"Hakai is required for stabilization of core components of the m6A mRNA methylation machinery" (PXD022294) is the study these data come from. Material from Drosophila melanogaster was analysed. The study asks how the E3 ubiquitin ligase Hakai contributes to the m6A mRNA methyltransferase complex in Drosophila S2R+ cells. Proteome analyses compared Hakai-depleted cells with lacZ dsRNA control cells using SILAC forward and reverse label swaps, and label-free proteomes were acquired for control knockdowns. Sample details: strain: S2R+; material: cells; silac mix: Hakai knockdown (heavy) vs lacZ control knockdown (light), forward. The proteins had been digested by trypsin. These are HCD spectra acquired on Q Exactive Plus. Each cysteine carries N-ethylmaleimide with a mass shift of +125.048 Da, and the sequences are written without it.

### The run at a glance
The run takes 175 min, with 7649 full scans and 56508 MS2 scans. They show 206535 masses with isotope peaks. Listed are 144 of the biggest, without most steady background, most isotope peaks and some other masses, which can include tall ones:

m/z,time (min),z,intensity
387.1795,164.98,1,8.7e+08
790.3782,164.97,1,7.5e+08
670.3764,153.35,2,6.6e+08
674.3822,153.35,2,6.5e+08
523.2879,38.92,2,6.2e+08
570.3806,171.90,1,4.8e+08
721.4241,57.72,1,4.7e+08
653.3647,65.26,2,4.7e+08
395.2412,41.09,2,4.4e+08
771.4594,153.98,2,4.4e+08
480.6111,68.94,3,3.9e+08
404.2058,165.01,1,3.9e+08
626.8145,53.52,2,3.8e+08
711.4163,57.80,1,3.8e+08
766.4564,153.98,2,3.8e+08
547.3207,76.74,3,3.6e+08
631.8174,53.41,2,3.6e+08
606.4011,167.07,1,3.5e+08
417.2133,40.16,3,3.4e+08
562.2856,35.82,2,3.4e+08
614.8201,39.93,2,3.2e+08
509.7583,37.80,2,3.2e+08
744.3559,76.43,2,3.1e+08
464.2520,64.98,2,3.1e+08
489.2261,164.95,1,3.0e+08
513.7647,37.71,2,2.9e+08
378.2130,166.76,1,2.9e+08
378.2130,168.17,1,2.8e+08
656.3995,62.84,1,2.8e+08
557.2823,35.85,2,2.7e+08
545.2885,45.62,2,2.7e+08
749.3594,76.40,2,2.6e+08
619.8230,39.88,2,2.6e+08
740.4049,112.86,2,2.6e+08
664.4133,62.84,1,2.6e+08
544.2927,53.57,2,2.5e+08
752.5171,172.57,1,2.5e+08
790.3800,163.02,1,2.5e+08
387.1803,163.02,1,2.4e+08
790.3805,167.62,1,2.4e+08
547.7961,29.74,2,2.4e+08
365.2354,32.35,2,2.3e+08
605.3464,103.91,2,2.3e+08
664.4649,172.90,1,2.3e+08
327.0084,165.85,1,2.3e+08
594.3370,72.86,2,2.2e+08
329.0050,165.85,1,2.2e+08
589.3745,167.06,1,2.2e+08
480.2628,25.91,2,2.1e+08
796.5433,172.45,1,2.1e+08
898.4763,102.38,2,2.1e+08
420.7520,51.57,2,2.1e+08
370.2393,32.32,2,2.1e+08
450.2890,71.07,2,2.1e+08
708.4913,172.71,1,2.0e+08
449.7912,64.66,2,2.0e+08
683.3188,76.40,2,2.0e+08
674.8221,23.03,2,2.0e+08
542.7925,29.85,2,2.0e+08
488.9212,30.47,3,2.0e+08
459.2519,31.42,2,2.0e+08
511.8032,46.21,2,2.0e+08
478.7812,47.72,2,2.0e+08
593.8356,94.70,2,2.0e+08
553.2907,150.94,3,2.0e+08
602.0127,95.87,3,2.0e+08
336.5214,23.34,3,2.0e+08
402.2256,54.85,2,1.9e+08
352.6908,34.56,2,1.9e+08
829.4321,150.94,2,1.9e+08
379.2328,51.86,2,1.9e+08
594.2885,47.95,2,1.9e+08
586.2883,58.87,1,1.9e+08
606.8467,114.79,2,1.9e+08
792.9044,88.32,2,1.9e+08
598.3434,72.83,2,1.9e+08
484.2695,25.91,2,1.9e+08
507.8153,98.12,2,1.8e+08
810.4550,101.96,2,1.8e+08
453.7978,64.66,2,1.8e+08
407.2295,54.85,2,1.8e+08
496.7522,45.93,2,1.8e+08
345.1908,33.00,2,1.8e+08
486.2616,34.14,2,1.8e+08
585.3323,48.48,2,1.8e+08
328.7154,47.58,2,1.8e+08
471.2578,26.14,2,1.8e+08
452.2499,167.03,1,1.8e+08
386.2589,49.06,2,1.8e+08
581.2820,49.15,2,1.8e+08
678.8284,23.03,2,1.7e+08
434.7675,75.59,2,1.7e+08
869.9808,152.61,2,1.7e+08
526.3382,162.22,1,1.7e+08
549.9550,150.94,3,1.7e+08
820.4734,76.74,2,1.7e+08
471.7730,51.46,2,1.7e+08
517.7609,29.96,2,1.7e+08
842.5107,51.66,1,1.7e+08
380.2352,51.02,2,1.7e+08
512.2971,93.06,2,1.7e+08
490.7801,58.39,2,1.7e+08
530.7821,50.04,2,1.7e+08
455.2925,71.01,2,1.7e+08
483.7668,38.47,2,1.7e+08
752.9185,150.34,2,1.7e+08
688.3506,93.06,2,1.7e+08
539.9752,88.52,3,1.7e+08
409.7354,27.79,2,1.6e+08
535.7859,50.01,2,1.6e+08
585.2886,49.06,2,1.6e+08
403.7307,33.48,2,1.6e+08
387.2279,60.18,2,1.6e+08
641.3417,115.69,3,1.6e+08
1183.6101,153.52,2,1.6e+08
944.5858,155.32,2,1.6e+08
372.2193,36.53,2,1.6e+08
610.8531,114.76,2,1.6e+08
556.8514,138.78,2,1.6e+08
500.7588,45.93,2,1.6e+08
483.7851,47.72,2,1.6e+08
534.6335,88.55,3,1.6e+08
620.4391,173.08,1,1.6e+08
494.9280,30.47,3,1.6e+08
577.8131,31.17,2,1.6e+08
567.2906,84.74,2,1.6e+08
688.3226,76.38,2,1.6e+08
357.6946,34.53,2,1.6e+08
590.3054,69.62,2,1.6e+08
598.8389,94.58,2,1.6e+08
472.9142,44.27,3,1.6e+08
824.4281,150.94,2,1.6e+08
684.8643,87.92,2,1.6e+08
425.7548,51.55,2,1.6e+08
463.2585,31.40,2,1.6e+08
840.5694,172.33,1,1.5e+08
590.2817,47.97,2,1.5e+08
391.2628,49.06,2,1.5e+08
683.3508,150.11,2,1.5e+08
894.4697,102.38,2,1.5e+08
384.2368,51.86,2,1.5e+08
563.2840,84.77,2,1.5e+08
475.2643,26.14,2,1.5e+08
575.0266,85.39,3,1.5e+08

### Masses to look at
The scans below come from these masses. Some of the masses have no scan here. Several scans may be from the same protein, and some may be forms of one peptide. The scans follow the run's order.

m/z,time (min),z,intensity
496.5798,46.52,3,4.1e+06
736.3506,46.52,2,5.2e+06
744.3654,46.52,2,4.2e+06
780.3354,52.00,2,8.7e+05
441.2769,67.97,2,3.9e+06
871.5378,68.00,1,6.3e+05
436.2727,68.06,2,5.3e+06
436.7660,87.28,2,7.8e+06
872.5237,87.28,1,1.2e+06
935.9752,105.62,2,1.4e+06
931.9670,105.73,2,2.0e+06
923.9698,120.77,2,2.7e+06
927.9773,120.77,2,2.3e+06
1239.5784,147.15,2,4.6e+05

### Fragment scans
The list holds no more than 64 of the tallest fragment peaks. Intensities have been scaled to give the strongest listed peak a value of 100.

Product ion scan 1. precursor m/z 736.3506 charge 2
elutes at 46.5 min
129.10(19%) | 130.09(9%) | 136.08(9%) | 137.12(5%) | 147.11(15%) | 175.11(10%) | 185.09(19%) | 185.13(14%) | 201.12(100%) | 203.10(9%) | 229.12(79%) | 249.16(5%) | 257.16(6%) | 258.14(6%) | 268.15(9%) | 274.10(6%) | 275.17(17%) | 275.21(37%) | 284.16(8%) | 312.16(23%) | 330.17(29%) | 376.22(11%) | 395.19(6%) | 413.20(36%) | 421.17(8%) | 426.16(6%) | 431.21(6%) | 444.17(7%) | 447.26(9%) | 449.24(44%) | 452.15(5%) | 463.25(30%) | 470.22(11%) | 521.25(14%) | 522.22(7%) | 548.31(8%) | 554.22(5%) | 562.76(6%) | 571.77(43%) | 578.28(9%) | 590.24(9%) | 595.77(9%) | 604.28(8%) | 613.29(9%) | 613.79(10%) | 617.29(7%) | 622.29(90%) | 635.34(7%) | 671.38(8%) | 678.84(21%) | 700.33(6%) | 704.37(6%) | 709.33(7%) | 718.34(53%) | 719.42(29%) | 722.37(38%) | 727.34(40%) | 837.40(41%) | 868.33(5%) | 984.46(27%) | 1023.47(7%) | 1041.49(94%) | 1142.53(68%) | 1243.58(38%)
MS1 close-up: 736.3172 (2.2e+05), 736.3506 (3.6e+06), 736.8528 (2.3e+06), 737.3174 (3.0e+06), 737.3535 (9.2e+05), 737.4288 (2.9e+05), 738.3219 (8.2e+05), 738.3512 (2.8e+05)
Leading candidate: DLTTGFDSSTGDKK - confident, 99%
Protein: AT28824p (Pgm2a, Q86NU8)
Marked peaks: 147.11 = y1 | 275.21 = y2 | 447.26 = y4 | 548.31 = y5 | 635.34 = y6 | 722.37 = y7 | 837.40 = y8 | 984.46 = y9 | 1041.49 = y10 | 521.25 = y10++ | 1142.53 = y11 | 571.77 = y11++ | 1243.58 = y12 | 622.29 = y12++ | 678.84 = y13++ | 229.12 = b2 | 330.17 = b3 | 431.21 = b4 | 129.10 = y1-H2O | 130.09 = y1-NH3 | 1023.47 = y10-H2O | 562.76 = y11-H2O++ | 613.29 = y12-H2O++ | 312.16 = b3-H2O | 413.20 = b4-H2O | 470.22 = b5-H2O | 617.29 = b6-H2O | 201.12 = a2 | 727.34 = p-H2O++ | 175.11 = internal TT-CO | 185.09 = internal TT-H2O | 203.10 = internal TT | 274.10 = internal TGD | 421.17 = internal TGFD | 613.79 = y12-H2O++ isotope

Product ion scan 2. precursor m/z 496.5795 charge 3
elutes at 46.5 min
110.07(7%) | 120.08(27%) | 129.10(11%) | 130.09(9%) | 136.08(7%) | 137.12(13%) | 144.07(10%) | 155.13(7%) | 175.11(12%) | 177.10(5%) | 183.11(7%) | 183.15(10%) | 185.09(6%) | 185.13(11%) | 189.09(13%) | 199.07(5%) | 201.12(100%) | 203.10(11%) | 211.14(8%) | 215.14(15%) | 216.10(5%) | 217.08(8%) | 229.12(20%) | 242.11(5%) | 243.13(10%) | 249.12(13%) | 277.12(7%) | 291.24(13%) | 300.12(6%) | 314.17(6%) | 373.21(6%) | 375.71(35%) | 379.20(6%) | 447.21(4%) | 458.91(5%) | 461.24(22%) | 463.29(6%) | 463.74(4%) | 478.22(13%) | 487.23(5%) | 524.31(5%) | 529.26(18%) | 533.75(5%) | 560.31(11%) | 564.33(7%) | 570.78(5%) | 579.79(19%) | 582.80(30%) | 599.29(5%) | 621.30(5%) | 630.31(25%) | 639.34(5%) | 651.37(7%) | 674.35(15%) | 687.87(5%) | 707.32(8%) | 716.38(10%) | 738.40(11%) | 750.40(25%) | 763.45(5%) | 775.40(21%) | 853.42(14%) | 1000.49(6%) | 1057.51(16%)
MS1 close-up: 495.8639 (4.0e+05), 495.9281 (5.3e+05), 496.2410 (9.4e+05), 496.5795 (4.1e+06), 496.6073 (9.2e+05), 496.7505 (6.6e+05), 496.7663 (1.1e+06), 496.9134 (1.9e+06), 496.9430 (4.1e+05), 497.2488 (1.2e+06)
Against scan 1, the neutral mass is about 16.03 Da heavier. The peaks in common include scan 1's b2. Moved by the same mass: scan 1's y2 to 291.24, y4 to 463.29, y5 to 564.33, y6 to 651.37, y7 to 738.40.
Leading candidate: DLTTGFDSSTGDK(+8)K(+8) - confident, 99%
Protein: AT28824p (Pgm2a, Q86NU8)
Marked peaks: 155.13 = y1 | 291.24 = y2 | 463.29 = y4 | 564.33 = y5 | 651.37 = y6 | 738.40 = y7 | 853.42 = y8 | 1000.49 = y9 | 1057.51 = y10 | 529.26 = y10++ | 579.79 = y11++ | 630.31 = y12++ | 229.12 = b2 | 137.12 = y1-H2O | 570.78 = y11-H2O++ | 621.30 = y12-H2O++ | 201.12 = a2 | 373.21 = internal LTTG | 120.08 = F immonium

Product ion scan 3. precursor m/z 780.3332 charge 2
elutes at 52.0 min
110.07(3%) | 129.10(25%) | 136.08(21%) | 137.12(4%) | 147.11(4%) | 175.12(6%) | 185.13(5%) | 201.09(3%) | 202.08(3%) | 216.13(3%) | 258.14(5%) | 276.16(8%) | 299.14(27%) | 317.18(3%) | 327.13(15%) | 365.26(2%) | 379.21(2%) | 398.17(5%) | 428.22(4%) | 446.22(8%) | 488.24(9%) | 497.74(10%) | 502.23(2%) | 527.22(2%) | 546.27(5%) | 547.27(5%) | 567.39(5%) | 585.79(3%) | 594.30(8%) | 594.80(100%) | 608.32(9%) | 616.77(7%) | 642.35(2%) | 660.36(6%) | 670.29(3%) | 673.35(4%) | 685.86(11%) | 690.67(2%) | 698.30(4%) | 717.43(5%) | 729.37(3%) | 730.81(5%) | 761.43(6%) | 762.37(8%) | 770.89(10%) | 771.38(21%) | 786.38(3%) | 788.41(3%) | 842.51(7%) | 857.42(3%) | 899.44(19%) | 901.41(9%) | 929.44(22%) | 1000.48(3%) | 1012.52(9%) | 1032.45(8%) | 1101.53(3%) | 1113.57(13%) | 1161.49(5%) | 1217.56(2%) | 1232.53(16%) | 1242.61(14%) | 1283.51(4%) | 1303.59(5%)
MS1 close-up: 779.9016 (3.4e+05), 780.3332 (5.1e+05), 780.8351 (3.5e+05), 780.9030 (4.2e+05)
Leading candidate: YYAEMCGKPDEK at M+1 - confident, 99%
Protein: AT28824p (Pgm2a, Q86NU8)
Marked peaks: 147.11 = y1 | 276.16 = y2 | 488.24 = y4 | 673.35 = y6 | 901.41 = y7 | 1032.45 = y8 | 1161.49 = y9 | 1232.53 = y10 | 616.77 = y10++ | 698.30 = y11++ | 327.13 = b2 | 398.17 = b3 | 527.22 = b4 | 1283.51 = b10 | 129.10 = y1-H2O | 258.14 = y2-H2O | 299.14 = a2 | 136.08 = Y immonium

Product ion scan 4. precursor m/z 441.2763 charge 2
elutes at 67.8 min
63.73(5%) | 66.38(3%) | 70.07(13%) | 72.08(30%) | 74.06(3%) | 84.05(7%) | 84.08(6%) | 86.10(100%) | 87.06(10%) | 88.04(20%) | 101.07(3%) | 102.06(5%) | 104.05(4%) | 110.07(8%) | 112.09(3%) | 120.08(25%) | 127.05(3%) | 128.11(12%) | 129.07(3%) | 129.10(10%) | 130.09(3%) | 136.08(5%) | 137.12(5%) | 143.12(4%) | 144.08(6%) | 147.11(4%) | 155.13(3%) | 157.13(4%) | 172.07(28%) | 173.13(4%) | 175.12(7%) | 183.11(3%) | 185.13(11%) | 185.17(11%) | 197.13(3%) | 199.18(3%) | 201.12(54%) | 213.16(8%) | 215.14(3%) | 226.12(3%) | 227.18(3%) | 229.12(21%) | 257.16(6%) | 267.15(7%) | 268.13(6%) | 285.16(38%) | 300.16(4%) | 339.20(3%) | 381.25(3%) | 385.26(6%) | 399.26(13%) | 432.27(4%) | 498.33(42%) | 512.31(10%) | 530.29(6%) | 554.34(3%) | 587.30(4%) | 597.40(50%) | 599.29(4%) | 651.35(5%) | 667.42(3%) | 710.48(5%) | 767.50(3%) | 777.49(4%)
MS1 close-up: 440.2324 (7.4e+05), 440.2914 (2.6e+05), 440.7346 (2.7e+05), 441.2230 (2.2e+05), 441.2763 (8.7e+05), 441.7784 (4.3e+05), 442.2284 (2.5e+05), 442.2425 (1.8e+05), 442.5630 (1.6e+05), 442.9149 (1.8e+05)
Leading candidate: NGLVVTLR(+10) - confident, 99%
Protein: AT28824p (Pgm2a, Q86NU8)
Marked peaks: 185.13 = y1 | 399.26 = y3 | 498.33 = y4 | 597.40 = y5 | 710.48 = y6 | 767.50 = y7 | 172.07 = b2 | 285.16 = b3 | 381.25 = y3-H2O | 267.15 = b3-H2O | 268.13 = b3-NH3 | 87.06 = a1 | 144.08 = a2 | 257.16 = a3 | 432.27 = p-H2O++ | 173.13 = internal VT-CO | 183.11 = internal VT-H2O | 185.17 = internal LV-CO | 197.13 = internal TL-H2O | 201.12 = internal VT | 213.16 = internal LV | 215.14 = internal TL | 72.08 = V immonium | 74.06 = T immonium | 86.10 = L/I immonium

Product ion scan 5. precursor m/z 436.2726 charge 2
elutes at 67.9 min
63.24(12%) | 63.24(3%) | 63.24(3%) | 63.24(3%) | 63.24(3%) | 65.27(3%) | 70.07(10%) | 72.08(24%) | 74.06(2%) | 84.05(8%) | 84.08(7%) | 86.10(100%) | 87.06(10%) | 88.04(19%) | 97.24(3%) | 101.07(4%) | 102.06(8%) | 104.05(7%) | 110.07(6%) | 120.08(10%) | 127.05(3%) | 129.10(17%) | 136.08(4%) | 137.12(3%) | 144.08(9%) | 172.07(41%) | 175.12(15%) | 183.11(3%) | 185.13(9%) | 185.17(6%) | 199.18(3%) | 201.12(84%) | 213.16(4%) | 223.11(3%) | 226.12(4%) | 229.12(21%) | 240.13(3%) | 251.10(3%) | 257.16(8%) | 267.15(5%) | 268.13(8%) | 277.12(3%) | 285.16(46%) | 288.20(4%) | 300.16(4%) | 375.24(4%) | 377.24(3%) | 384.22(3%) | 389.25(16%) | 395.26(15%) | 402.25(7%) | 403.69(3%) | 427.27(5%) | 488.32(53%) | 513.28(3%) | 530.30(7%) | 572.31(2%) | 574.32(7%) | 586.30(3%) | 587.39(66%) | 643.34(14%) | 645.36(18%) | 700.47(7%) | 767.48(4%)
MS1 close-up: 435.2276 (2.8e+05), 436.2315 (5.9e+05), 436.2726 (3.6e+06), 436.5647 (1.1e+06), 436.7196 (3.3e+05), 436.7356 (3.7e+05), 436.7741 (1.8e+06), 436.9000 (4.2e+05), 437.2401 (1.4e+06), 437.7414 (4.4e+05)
Compared with scan 4, this peptide measures about 10.01 Da lighter. The peaks in common include scan 4's b2 and b3. Moved by the same mass: scan 4's y1 to 175.12, y3 to 389.25, y4 to 488.32, y5 to 587.39, y6 to 700.47.
Leading candidate: NGLVVTLR - confident, 99%
Protein: AT28824p (Pgm2a, Q86NU8)
Marked peaks: 175.12 = y1 | 288.20 = y2 | 389.25 = y3 | 488.32 = y4 | 587.39 = y5 | 700.47 = y6 | 172.07 = b2 | 285.16 = b3 | 384.22 = b4 | 267.15 = b3-H2O | 268.13 = b3-NH3 | 87.06 = a1 | 144.08 = a2 | 257.16 = a3 | 427.27 = p-H2O++ | 183.11 = internal VT-H2O | 185.17 = internal LV-CO | 201.12 = internal VT | 213.16 = internal LV | 72.08 = V immonium | 74.06 = T immonium | 86.10 = L/I immonium

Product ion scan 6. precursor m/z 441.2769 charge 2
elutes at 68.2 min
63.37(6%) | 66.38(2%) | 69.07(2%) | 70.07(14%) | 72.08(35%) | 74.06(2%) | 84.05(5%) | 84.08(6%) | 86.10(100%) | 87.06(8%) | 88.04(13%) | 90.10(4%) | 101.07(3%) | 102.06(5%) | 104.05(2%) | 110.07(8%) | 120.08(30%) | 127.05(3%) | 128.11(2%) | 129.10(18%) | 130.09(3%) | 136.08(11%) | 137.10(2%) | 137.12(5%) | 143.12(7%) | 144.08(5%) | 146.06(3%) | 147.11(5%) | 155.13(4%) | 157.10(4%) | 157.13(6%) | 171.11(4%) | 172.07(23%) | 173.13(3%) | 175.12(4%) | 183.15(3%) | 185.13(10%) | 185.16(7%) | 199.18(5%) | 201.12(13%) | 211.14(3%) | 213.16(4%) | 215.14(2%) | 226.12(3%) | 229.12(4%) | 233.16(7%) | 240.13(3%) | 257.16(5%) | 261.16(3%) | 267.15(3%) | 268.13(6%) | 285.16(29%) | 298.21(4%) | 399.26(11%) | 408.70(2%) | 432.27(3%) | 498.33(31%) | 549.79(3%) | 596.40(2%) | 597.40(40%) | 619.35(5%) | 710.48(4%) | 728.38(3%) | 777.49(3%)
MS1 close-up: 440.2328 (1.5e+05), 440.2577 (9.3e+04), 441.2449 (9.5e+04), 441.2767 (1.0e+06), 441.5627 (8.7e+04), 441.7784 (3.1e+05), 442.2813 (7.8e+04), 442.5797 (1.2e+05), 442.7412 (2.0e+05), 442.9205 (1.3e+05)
The same precursor as scan 4 and at about the same time. Shared peaks include scan 4's b2, b3, y1, y3, y4, y5 and y6.
Leading candidate: NGLVVTLR(+10) - confident, 99%
Protein: AT28824p (Pgm2a, Q86NU8)
Marked peaks: 185.13 = y1 | 298.21 = y2 | 399.26 = y3 | 498.33 = y4 | 597.40 = y5 | 710.48 = y6 | 172.07 = b2 | 285.16 = b3 | 267.15 = b3-H2O | 268.13 = b3-NH3 | 87.06 = a1 | 144.08 = a2 | 257.16 = a3 | 432.27 = p-H2O++ | 143.12 = internal GL-CO | 171.11 = internal GL | 173.13 = internal VT-CO | 185.16 = internal LV-CO | 201.12 = internal VT | 213.16 = internal LV | 215.14 = internal TL | 72.08 = V immonium | 74.06 = T immonium | 86.10 = L/I immonium

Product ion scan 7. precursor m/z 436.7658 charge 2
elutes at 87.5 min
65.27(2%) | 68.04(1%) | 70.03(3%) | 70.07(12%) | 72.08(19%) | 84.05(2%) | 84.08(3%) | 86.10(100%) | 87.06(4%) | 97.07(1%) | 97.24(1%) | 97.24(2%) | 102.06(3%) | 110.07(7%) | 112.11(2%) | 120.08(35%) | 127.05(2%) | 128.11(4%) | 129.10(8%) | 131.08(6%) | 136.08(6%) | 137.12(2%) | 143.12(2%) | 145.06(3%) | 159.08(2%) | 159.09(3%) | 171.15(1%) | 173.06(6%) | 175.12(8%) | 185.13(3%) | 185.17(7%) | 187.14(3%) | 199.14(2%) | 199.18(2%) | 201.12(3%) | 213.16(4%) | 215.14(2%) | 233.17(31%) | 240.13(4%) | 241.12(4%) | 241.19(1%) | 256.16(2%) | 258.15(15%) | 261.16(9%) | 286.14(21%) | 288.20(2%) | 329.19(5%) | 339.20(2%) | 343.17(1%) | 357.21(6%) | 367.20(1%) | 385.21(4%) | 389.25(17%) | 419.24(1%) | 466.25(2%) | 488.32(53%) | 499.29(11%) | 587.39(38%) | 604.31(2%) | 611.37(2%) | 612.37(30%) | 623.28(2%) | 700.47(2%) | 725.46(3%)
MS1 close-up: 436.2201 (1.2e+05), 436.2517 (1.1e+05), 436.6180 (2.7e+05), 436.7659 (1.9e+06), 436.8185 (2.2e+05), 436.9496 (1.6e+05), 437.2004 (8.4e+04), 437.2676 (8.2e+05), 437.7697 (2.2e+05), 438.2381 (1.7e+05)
Against scan 5, the neutral mass is about 0.99 Da heavier. Recurring here: that scan's y1, y2, y3, y4, y5 and y6. Moved by the same mass: that scan's b2 to 173.06, b3 to 286.14, b4 to 385.21.
Leading candidate: N(deam)GLVVTLR - confident, 99%
Protein: AT28824p (Pgm2a, Q86NU8)
Marked peaks: 175.12 = y1 | 288.20 = y2 | 389.25 = y3 | 488.32 = y4 | 587.39 = y5 | 700.47 = y6 | 173.06 = b2 | 286.14 = b3 | 385.21 = b4 | 367.20 = b4-H2O | 145.06 = a2 | 258.15 = a3 | 357.21 = a4 | 171.15 = internal VV-CO | 185.17 = internal LV-CO | 187.14 = internal TL-CO | 199.14 = internal VV | 201.12 = internal VT | 213.16 = internal LV | 215.14 = internal TL | 72.08 = V immonium | 86.10 = L/I immonium

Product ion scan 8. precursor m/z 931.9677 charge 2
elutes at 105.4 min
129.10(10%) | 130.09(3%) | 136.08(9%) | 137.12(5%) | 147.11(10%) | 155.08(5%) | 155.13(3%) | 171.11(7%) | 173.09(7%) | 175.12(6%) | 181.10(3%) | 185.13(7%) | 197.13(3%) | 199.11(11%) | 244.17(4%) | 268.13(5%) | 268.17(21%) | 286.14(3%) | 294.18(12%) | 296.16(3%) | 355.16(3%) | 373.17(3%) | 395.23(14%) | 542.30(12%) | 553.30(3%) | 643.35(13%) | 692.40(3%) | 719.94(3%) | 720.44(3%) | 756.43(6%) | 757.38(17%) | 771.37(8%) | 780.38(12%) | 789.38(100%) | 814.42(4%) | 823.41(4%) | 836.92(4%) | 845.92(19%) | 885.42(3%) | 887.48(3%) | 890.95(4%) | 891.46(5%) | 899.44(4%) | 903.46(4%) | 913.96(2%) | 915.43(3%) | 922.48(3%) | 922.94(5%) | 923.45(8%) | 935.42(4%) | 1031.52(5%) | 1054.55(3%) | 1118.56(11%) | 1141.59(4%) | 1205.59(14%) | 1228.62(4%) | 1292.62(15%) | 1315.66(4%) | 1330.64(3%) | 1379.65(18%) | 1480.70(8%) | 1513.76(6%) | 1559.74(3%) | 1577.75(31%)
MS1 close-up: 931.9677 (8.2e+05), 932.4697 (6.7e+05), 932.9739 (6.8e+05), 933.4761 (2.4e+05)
Leading candidate: ATLPTSSSSQM(ox)ITFTFK - confident, 99%
Protein: AT28824p (Pgm2a, Q86NU8)
Marked peaks: 147.11 = y1 | 294.18 = y2 | 395.23 = y3 | 542.30 = y4 | 643.35 = y5 | 756.43 = y6 | 903.46 = y7 | 1031.52 = y8 | 1118.56 = y9 | 1205.59 = y10 | 1292.62 = y11 | 1379.65 = y12 | 1480.70 = y13 | 1577.75 = y14 | 789.38 = y14++ | 845.92 = y15++ | 173.09 = b2 | 129.10 = y1-H2O | 130.09 = y1-NH3 | 1141.59 = y10-CH4SO | 1228.62 = y11-CH4SO | 1315.66 = y12-CH4SO | 1513.76 = y14-CH4SO | 1559.74 = y14-H2O | 757.38 = y14-CH4SO++ | 780.38 = y14-H2O++ | 836.92 = y15-H2O++ | 155.08 = b2-H2O | 268.17 = b3-H2O | 553.30 = b6-H2O | 923.45 = p-NH3++ | 171.11 = internal PT-CO | 181.10 = internal PT-H2O | 199.11 = internal PT | 268.13 = internal PTS-H2O | 286.14 = internal PTS | 373.17 = internal PTSS

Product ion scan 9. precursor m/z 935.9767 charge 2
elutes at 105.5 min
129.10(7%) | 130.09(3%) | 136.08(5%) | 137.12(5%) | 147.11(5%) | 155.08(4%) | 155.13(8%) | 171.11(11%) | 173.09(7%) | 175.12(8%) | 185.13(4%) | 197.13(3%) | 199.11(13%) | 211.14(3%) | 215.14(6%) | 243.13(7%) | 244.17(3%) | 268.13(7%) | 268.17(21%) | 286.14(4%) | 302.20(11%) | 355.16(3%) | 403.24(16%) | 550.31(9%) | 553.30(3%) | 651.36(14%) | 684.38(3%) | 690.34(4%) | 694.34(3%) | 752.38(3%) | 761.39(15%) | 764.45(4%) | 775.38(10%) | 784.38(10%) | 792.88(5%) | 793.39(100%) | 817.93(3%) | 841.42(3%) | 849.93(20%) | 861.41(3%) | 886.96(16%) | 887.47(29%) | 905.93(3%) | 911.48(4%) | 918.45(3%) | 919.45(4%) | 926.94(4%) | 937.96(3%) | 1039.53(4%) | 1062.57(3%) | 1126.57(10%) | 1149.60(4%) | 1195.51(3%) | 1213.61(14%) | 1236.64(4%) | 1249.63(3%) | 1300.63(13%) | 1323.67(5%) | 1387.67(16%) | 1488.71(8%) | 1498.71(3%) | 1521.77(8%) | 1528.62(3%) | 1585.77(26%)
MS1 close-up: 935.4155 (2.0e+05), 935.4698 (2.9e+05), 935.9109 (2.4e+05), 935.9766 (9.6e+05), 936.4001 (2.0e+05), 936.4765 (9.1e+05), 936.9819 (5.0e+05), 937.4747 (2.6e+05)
Against scan 8, the neutral mass is about 8.02 Da heavier. The peaks in common include scan 8's b2. Shifted by that mass: that scan's y1 to 155.13, y2 to 302.20, y3 to 403.24, y4 to 550.31, y5 to 651.36.
Leading candidate: ATLPTSSSSQM(ox)ITFTFK(+8) - confident, 99%
Protein: AT28824p (Pgm2a, Q86NU8)
Marked peaks: 155.13 = y1 | 302.20 = y2 | 403.24 = y3 | 550.31 = y4 | 651.36 = y5 | 764.45 = y6 | 911.48 = y7 | 1039.53 = y8 | 1126.57 = y9 | 1213.61 = y10 | 1300.63 = y11 | 1387.67 = y12 | 694.34 = y12++ | 1488.71 = y13 | 1585.77 = y14 | 793.39 = y14++ | 849.93 = y15++ | 173.09 = b2 | 137.12 = y1-H2O | 1062.57 = y9-CH4SO | 1149.60 = y10-CH4SO | 1236.64 = y11-CH4SO | 1323.67 = y12-CH4SO | 1521.77 = y14-CH4SO | 761.39 = y14-CH4SO++ | 784.38 = y14-H2O++ | 817.93 = y15-CH4SO++ | 841.42 = y15-NH3++ | 155.08 = b2-H2O | 268.17 = b3-H2O | 553.30 = b6-H2O | 171.11 = internal PT-CO | 197.13 = internal TL-H2O | 199.11 = internal PT | 211.14 = internal LP | 215.14 = internal TL | 268.13 = internal PTS-H2O | 286.14 = internal PTS

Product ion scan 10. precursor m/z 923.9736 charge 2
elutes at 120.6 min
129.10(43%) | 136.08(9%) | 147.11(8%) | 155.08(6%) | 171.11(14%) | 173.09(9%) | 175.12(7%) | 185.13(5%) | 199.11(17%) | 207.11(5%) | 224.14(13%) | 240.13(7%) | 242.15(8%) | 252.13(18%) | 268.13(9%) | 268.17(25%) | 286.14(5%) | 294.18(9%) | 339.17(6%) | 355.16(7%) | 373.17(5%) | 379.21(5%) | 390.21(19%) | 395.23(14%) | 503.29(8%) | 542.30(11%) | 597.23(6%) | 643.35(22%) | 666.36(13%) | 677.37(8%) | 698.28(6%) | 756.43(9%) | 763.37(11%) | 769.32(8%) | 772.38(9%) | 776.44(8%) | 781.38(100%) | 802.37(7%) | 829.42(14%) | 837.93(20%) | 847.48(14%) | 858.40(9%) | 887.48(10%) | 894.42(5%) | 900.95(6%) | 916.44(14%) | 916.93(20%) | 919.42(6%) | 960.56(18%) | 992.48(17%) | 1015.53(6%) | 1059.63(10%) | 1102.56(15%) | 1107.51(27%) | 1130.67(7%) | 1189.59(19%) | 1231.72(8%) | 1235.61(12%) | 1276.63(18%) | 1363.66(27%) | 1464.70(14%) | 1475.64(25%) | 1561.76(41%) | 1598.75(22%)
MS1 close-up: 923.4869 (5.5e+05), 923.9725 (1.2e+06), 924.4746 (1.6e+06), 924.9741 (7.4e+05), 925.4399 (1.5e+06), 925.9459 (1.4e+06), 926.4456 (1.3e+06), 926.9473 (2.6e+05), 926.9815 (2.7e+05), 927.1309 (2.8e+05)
Compared with scan 8, this peptide measures about 15.99 Da lighter. Recurring here: that scan's b2, y1, y2, y3, y4, y5 and y6. Moved by the same mass: that scan's y7 to 887.48, y8 to 1015.53, y9 to 1102.56, y10 to 1189.59, y11 to 1276.63.
Leading candidate: ATLPTSSSSQMITFTFK - confident, 99%
Protein: AT28824p (Pgm2a, Q86NU8)
Marked peaks: 147.11 = y1 | 294.18 = y2 | 395.23 = y3 | 542.30 = y4 | 643.35 = y5 | 756.43 = y6 | 887.48 = y7 | 1015.53 = y8 | 1102.56 = y9 | 1189.59 = y10 | 1276.63 = y11 | 1363.66 = y12 | 1464.70 = y13 | 1561.76 = y14 | 781.38 = y14++ | 837.93 = y15++ | 173.09 = b2 | 129.10 = y1-H2O | 772.38 = y14-H2O++ | 155.08 = b2-H2O | 268.17 = b3-H2O | 171.11 = internal PT-CO | 199.11 = internal PT | 268.13 = internal PTS-H2O | 286.14 = internal PTS | 373.17 = internal PTSS

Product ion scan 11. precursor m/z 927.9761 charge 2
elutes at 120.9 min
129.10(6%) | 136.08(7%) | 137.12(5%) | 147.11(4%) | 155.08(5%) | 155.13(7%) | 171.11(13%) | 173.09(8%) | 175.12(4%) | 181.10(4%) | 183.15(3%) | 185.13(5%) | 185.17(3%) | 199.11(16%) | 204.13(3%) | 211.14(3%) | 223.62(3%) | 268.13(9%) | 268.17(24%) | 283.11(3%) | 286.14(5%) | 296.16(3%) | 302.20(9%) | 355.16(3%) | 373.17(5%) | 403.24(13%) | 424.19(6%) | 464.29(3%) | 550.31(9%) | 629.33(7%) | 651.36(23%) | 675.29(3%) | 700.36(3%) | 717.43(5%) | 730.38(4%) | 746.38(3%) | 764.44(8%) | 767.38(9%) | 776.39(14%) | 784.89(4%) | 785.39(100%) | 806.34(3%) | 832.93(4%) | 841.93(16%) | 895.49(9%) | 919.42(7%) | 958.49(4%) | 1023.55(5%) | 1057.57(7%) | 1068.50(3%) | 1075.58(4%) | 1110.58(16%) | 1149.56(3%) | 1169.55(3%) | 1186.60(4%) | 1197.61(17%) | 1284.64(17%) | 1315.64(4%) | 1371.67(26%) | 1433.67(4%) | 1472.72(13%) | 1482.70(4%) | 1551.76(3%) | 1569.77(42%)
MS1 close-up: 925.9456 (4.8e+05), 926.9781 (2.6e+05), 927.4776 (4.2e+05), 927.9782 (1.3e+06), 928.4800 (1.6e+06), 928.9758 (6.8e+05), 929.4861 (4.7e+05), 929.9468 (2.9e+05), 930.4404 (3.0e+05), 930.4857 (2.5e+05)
Against scan 10, this peptide measures about 8.00 Da heavier. Shared peaks include that scan's b2. Shifted by that mass: that scan's y3 to 403.24, y4 to 550.31, y5 to 651.36, y6 to 764.44, y7 to 895.49.
Leading candidate: ATLPTSSSSQMITFTFK(+8) - confident, 99%
Protein: AT28824p (Pgm2a, Q86NU8)
Marked peaks: 155.13 = y1 | 302.20 = y2 | 403.24 = y3 | 550.31 = y4 | 651.36 = y5 | 764.44 = y6 | 895.49 = y7 | 1023.55 = y8 | 1110.58 = y9 | 1197.61 = y10 | 1284.64 = y11 | 1371.67 = y12 | 1472.72 = y13 | 1569.77 = y14 | 785.39 = y14++ | 841.93 = y15++ | 173.09 = b2 | 137.12 = y1-H2O | 1551.76 = y14-H2O | 776.39 = y14-H2O++ | 832.93 = y15-H2O++ | 155.08 = b2-H2O | 268.17 = b3-H2O | 171.11 = internal PT-CO | 181.10 = internal PT-H2O | 183.15 = internal LP-CO | 199.11 = internal PT | 211.14 = internal LP | 268.13 = internal PTS-H2O | 286.14 = internal PTS | 373.17 = internal PTSS

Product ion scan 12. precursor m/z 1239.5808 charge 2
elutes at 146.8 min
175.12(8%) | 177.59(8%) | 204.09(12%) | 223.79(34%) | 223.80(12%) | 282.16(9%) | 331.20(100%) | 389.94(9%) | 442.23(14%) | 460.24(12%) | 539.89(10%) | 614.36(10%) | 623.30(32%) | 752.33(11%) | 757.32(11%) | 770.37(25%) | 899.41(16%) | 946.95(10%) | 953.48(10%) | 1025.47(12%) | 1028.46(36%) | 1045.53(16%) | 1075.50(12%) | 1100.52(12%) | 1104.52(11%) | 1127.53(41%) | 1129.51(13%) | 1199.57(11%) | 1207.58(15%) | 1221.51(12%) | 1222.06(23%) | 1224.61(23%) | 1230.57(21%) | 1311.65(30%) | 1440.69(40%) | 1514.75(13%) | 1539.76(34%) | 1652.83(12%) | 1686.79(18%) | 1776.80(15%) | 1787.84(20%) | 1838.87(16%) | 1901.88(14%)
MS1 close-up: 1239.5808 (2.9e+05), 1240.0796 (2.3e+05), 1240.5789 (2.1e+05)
Leading candidate: LTNTM(ox)NTM(ox)VEAIVEEFYEPSK - confident, 99%
Protein: AT28824p (Pgm2a, Q86NU8)
Marked peaks: 331.20 = y3 | 460.24 = y4 | 623.30 = y5 | 770.37 = y6 | 899.41 = y7 | 1028.46 = y8 | 1127.53 = y9 | 1311.65 = y11 | 1440.69 = y12 | 1539.76 = y13 | 1686.79 = y14 | 1787.84 = y15 | 1901.88 = y16 | 1075.50 = y18++ | 442.23 = y4-H2O | 1221.51 = b11-NH3 | 1207.58 = p-CH4SO++ | 1230.57 = p-H2O++

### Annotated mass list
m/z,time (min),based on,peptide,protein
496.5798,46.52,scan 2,DLTTGFDSSTGDK(+8)K(+8),Pgm2a
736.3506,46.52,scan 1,DLTTGFDSSTGDKK,Pgm2a
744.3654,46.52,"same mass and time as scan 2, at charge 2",DLTTGFDSSTGDK(+8)K(+8),Pgm2a
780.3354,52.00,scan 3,YYAEMCGKPDEK at M+1,Pgm2a
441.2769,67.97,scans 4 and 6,NGLVVTLR(+10),Pgm2a
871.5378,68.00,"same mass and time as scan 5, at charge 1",NGLVVTLR,Pgm2a
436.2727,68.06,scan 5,NGLVVTLR,Pgm2a
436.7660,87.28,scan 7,N(deam)GLVVTLR,Pgm2a
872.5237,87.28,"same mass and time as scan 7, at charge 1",N(deam)GLVVTLR,Pgm2a
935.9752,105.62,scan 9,ATLPTSSSSQM(ox)ITFTFK(+8),Pgm2a
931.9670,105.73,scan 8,ATLPTSSSSQM(ox)ITFTFK,Pgm2a
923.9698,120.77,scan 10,ATLPTSSSSQMITFTFK,Pgm2a
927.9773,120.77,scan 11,ATLPTSSSSQMITFTFK(+8),Pgm2a
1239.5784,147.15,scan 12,LTNTM(ox)NTM(ox)VEAIVEEFYEPSK,Pgm2a

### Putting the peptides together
- Scans 1, 2, 3, 4, 5, 6, 7, 8, 9, 10, 11 and 12: 5 peptides of AT28824p (Pgm2a, Q86NU8). These scans cover residues 550-588, 598-609 and 614-634 of its 642 residues.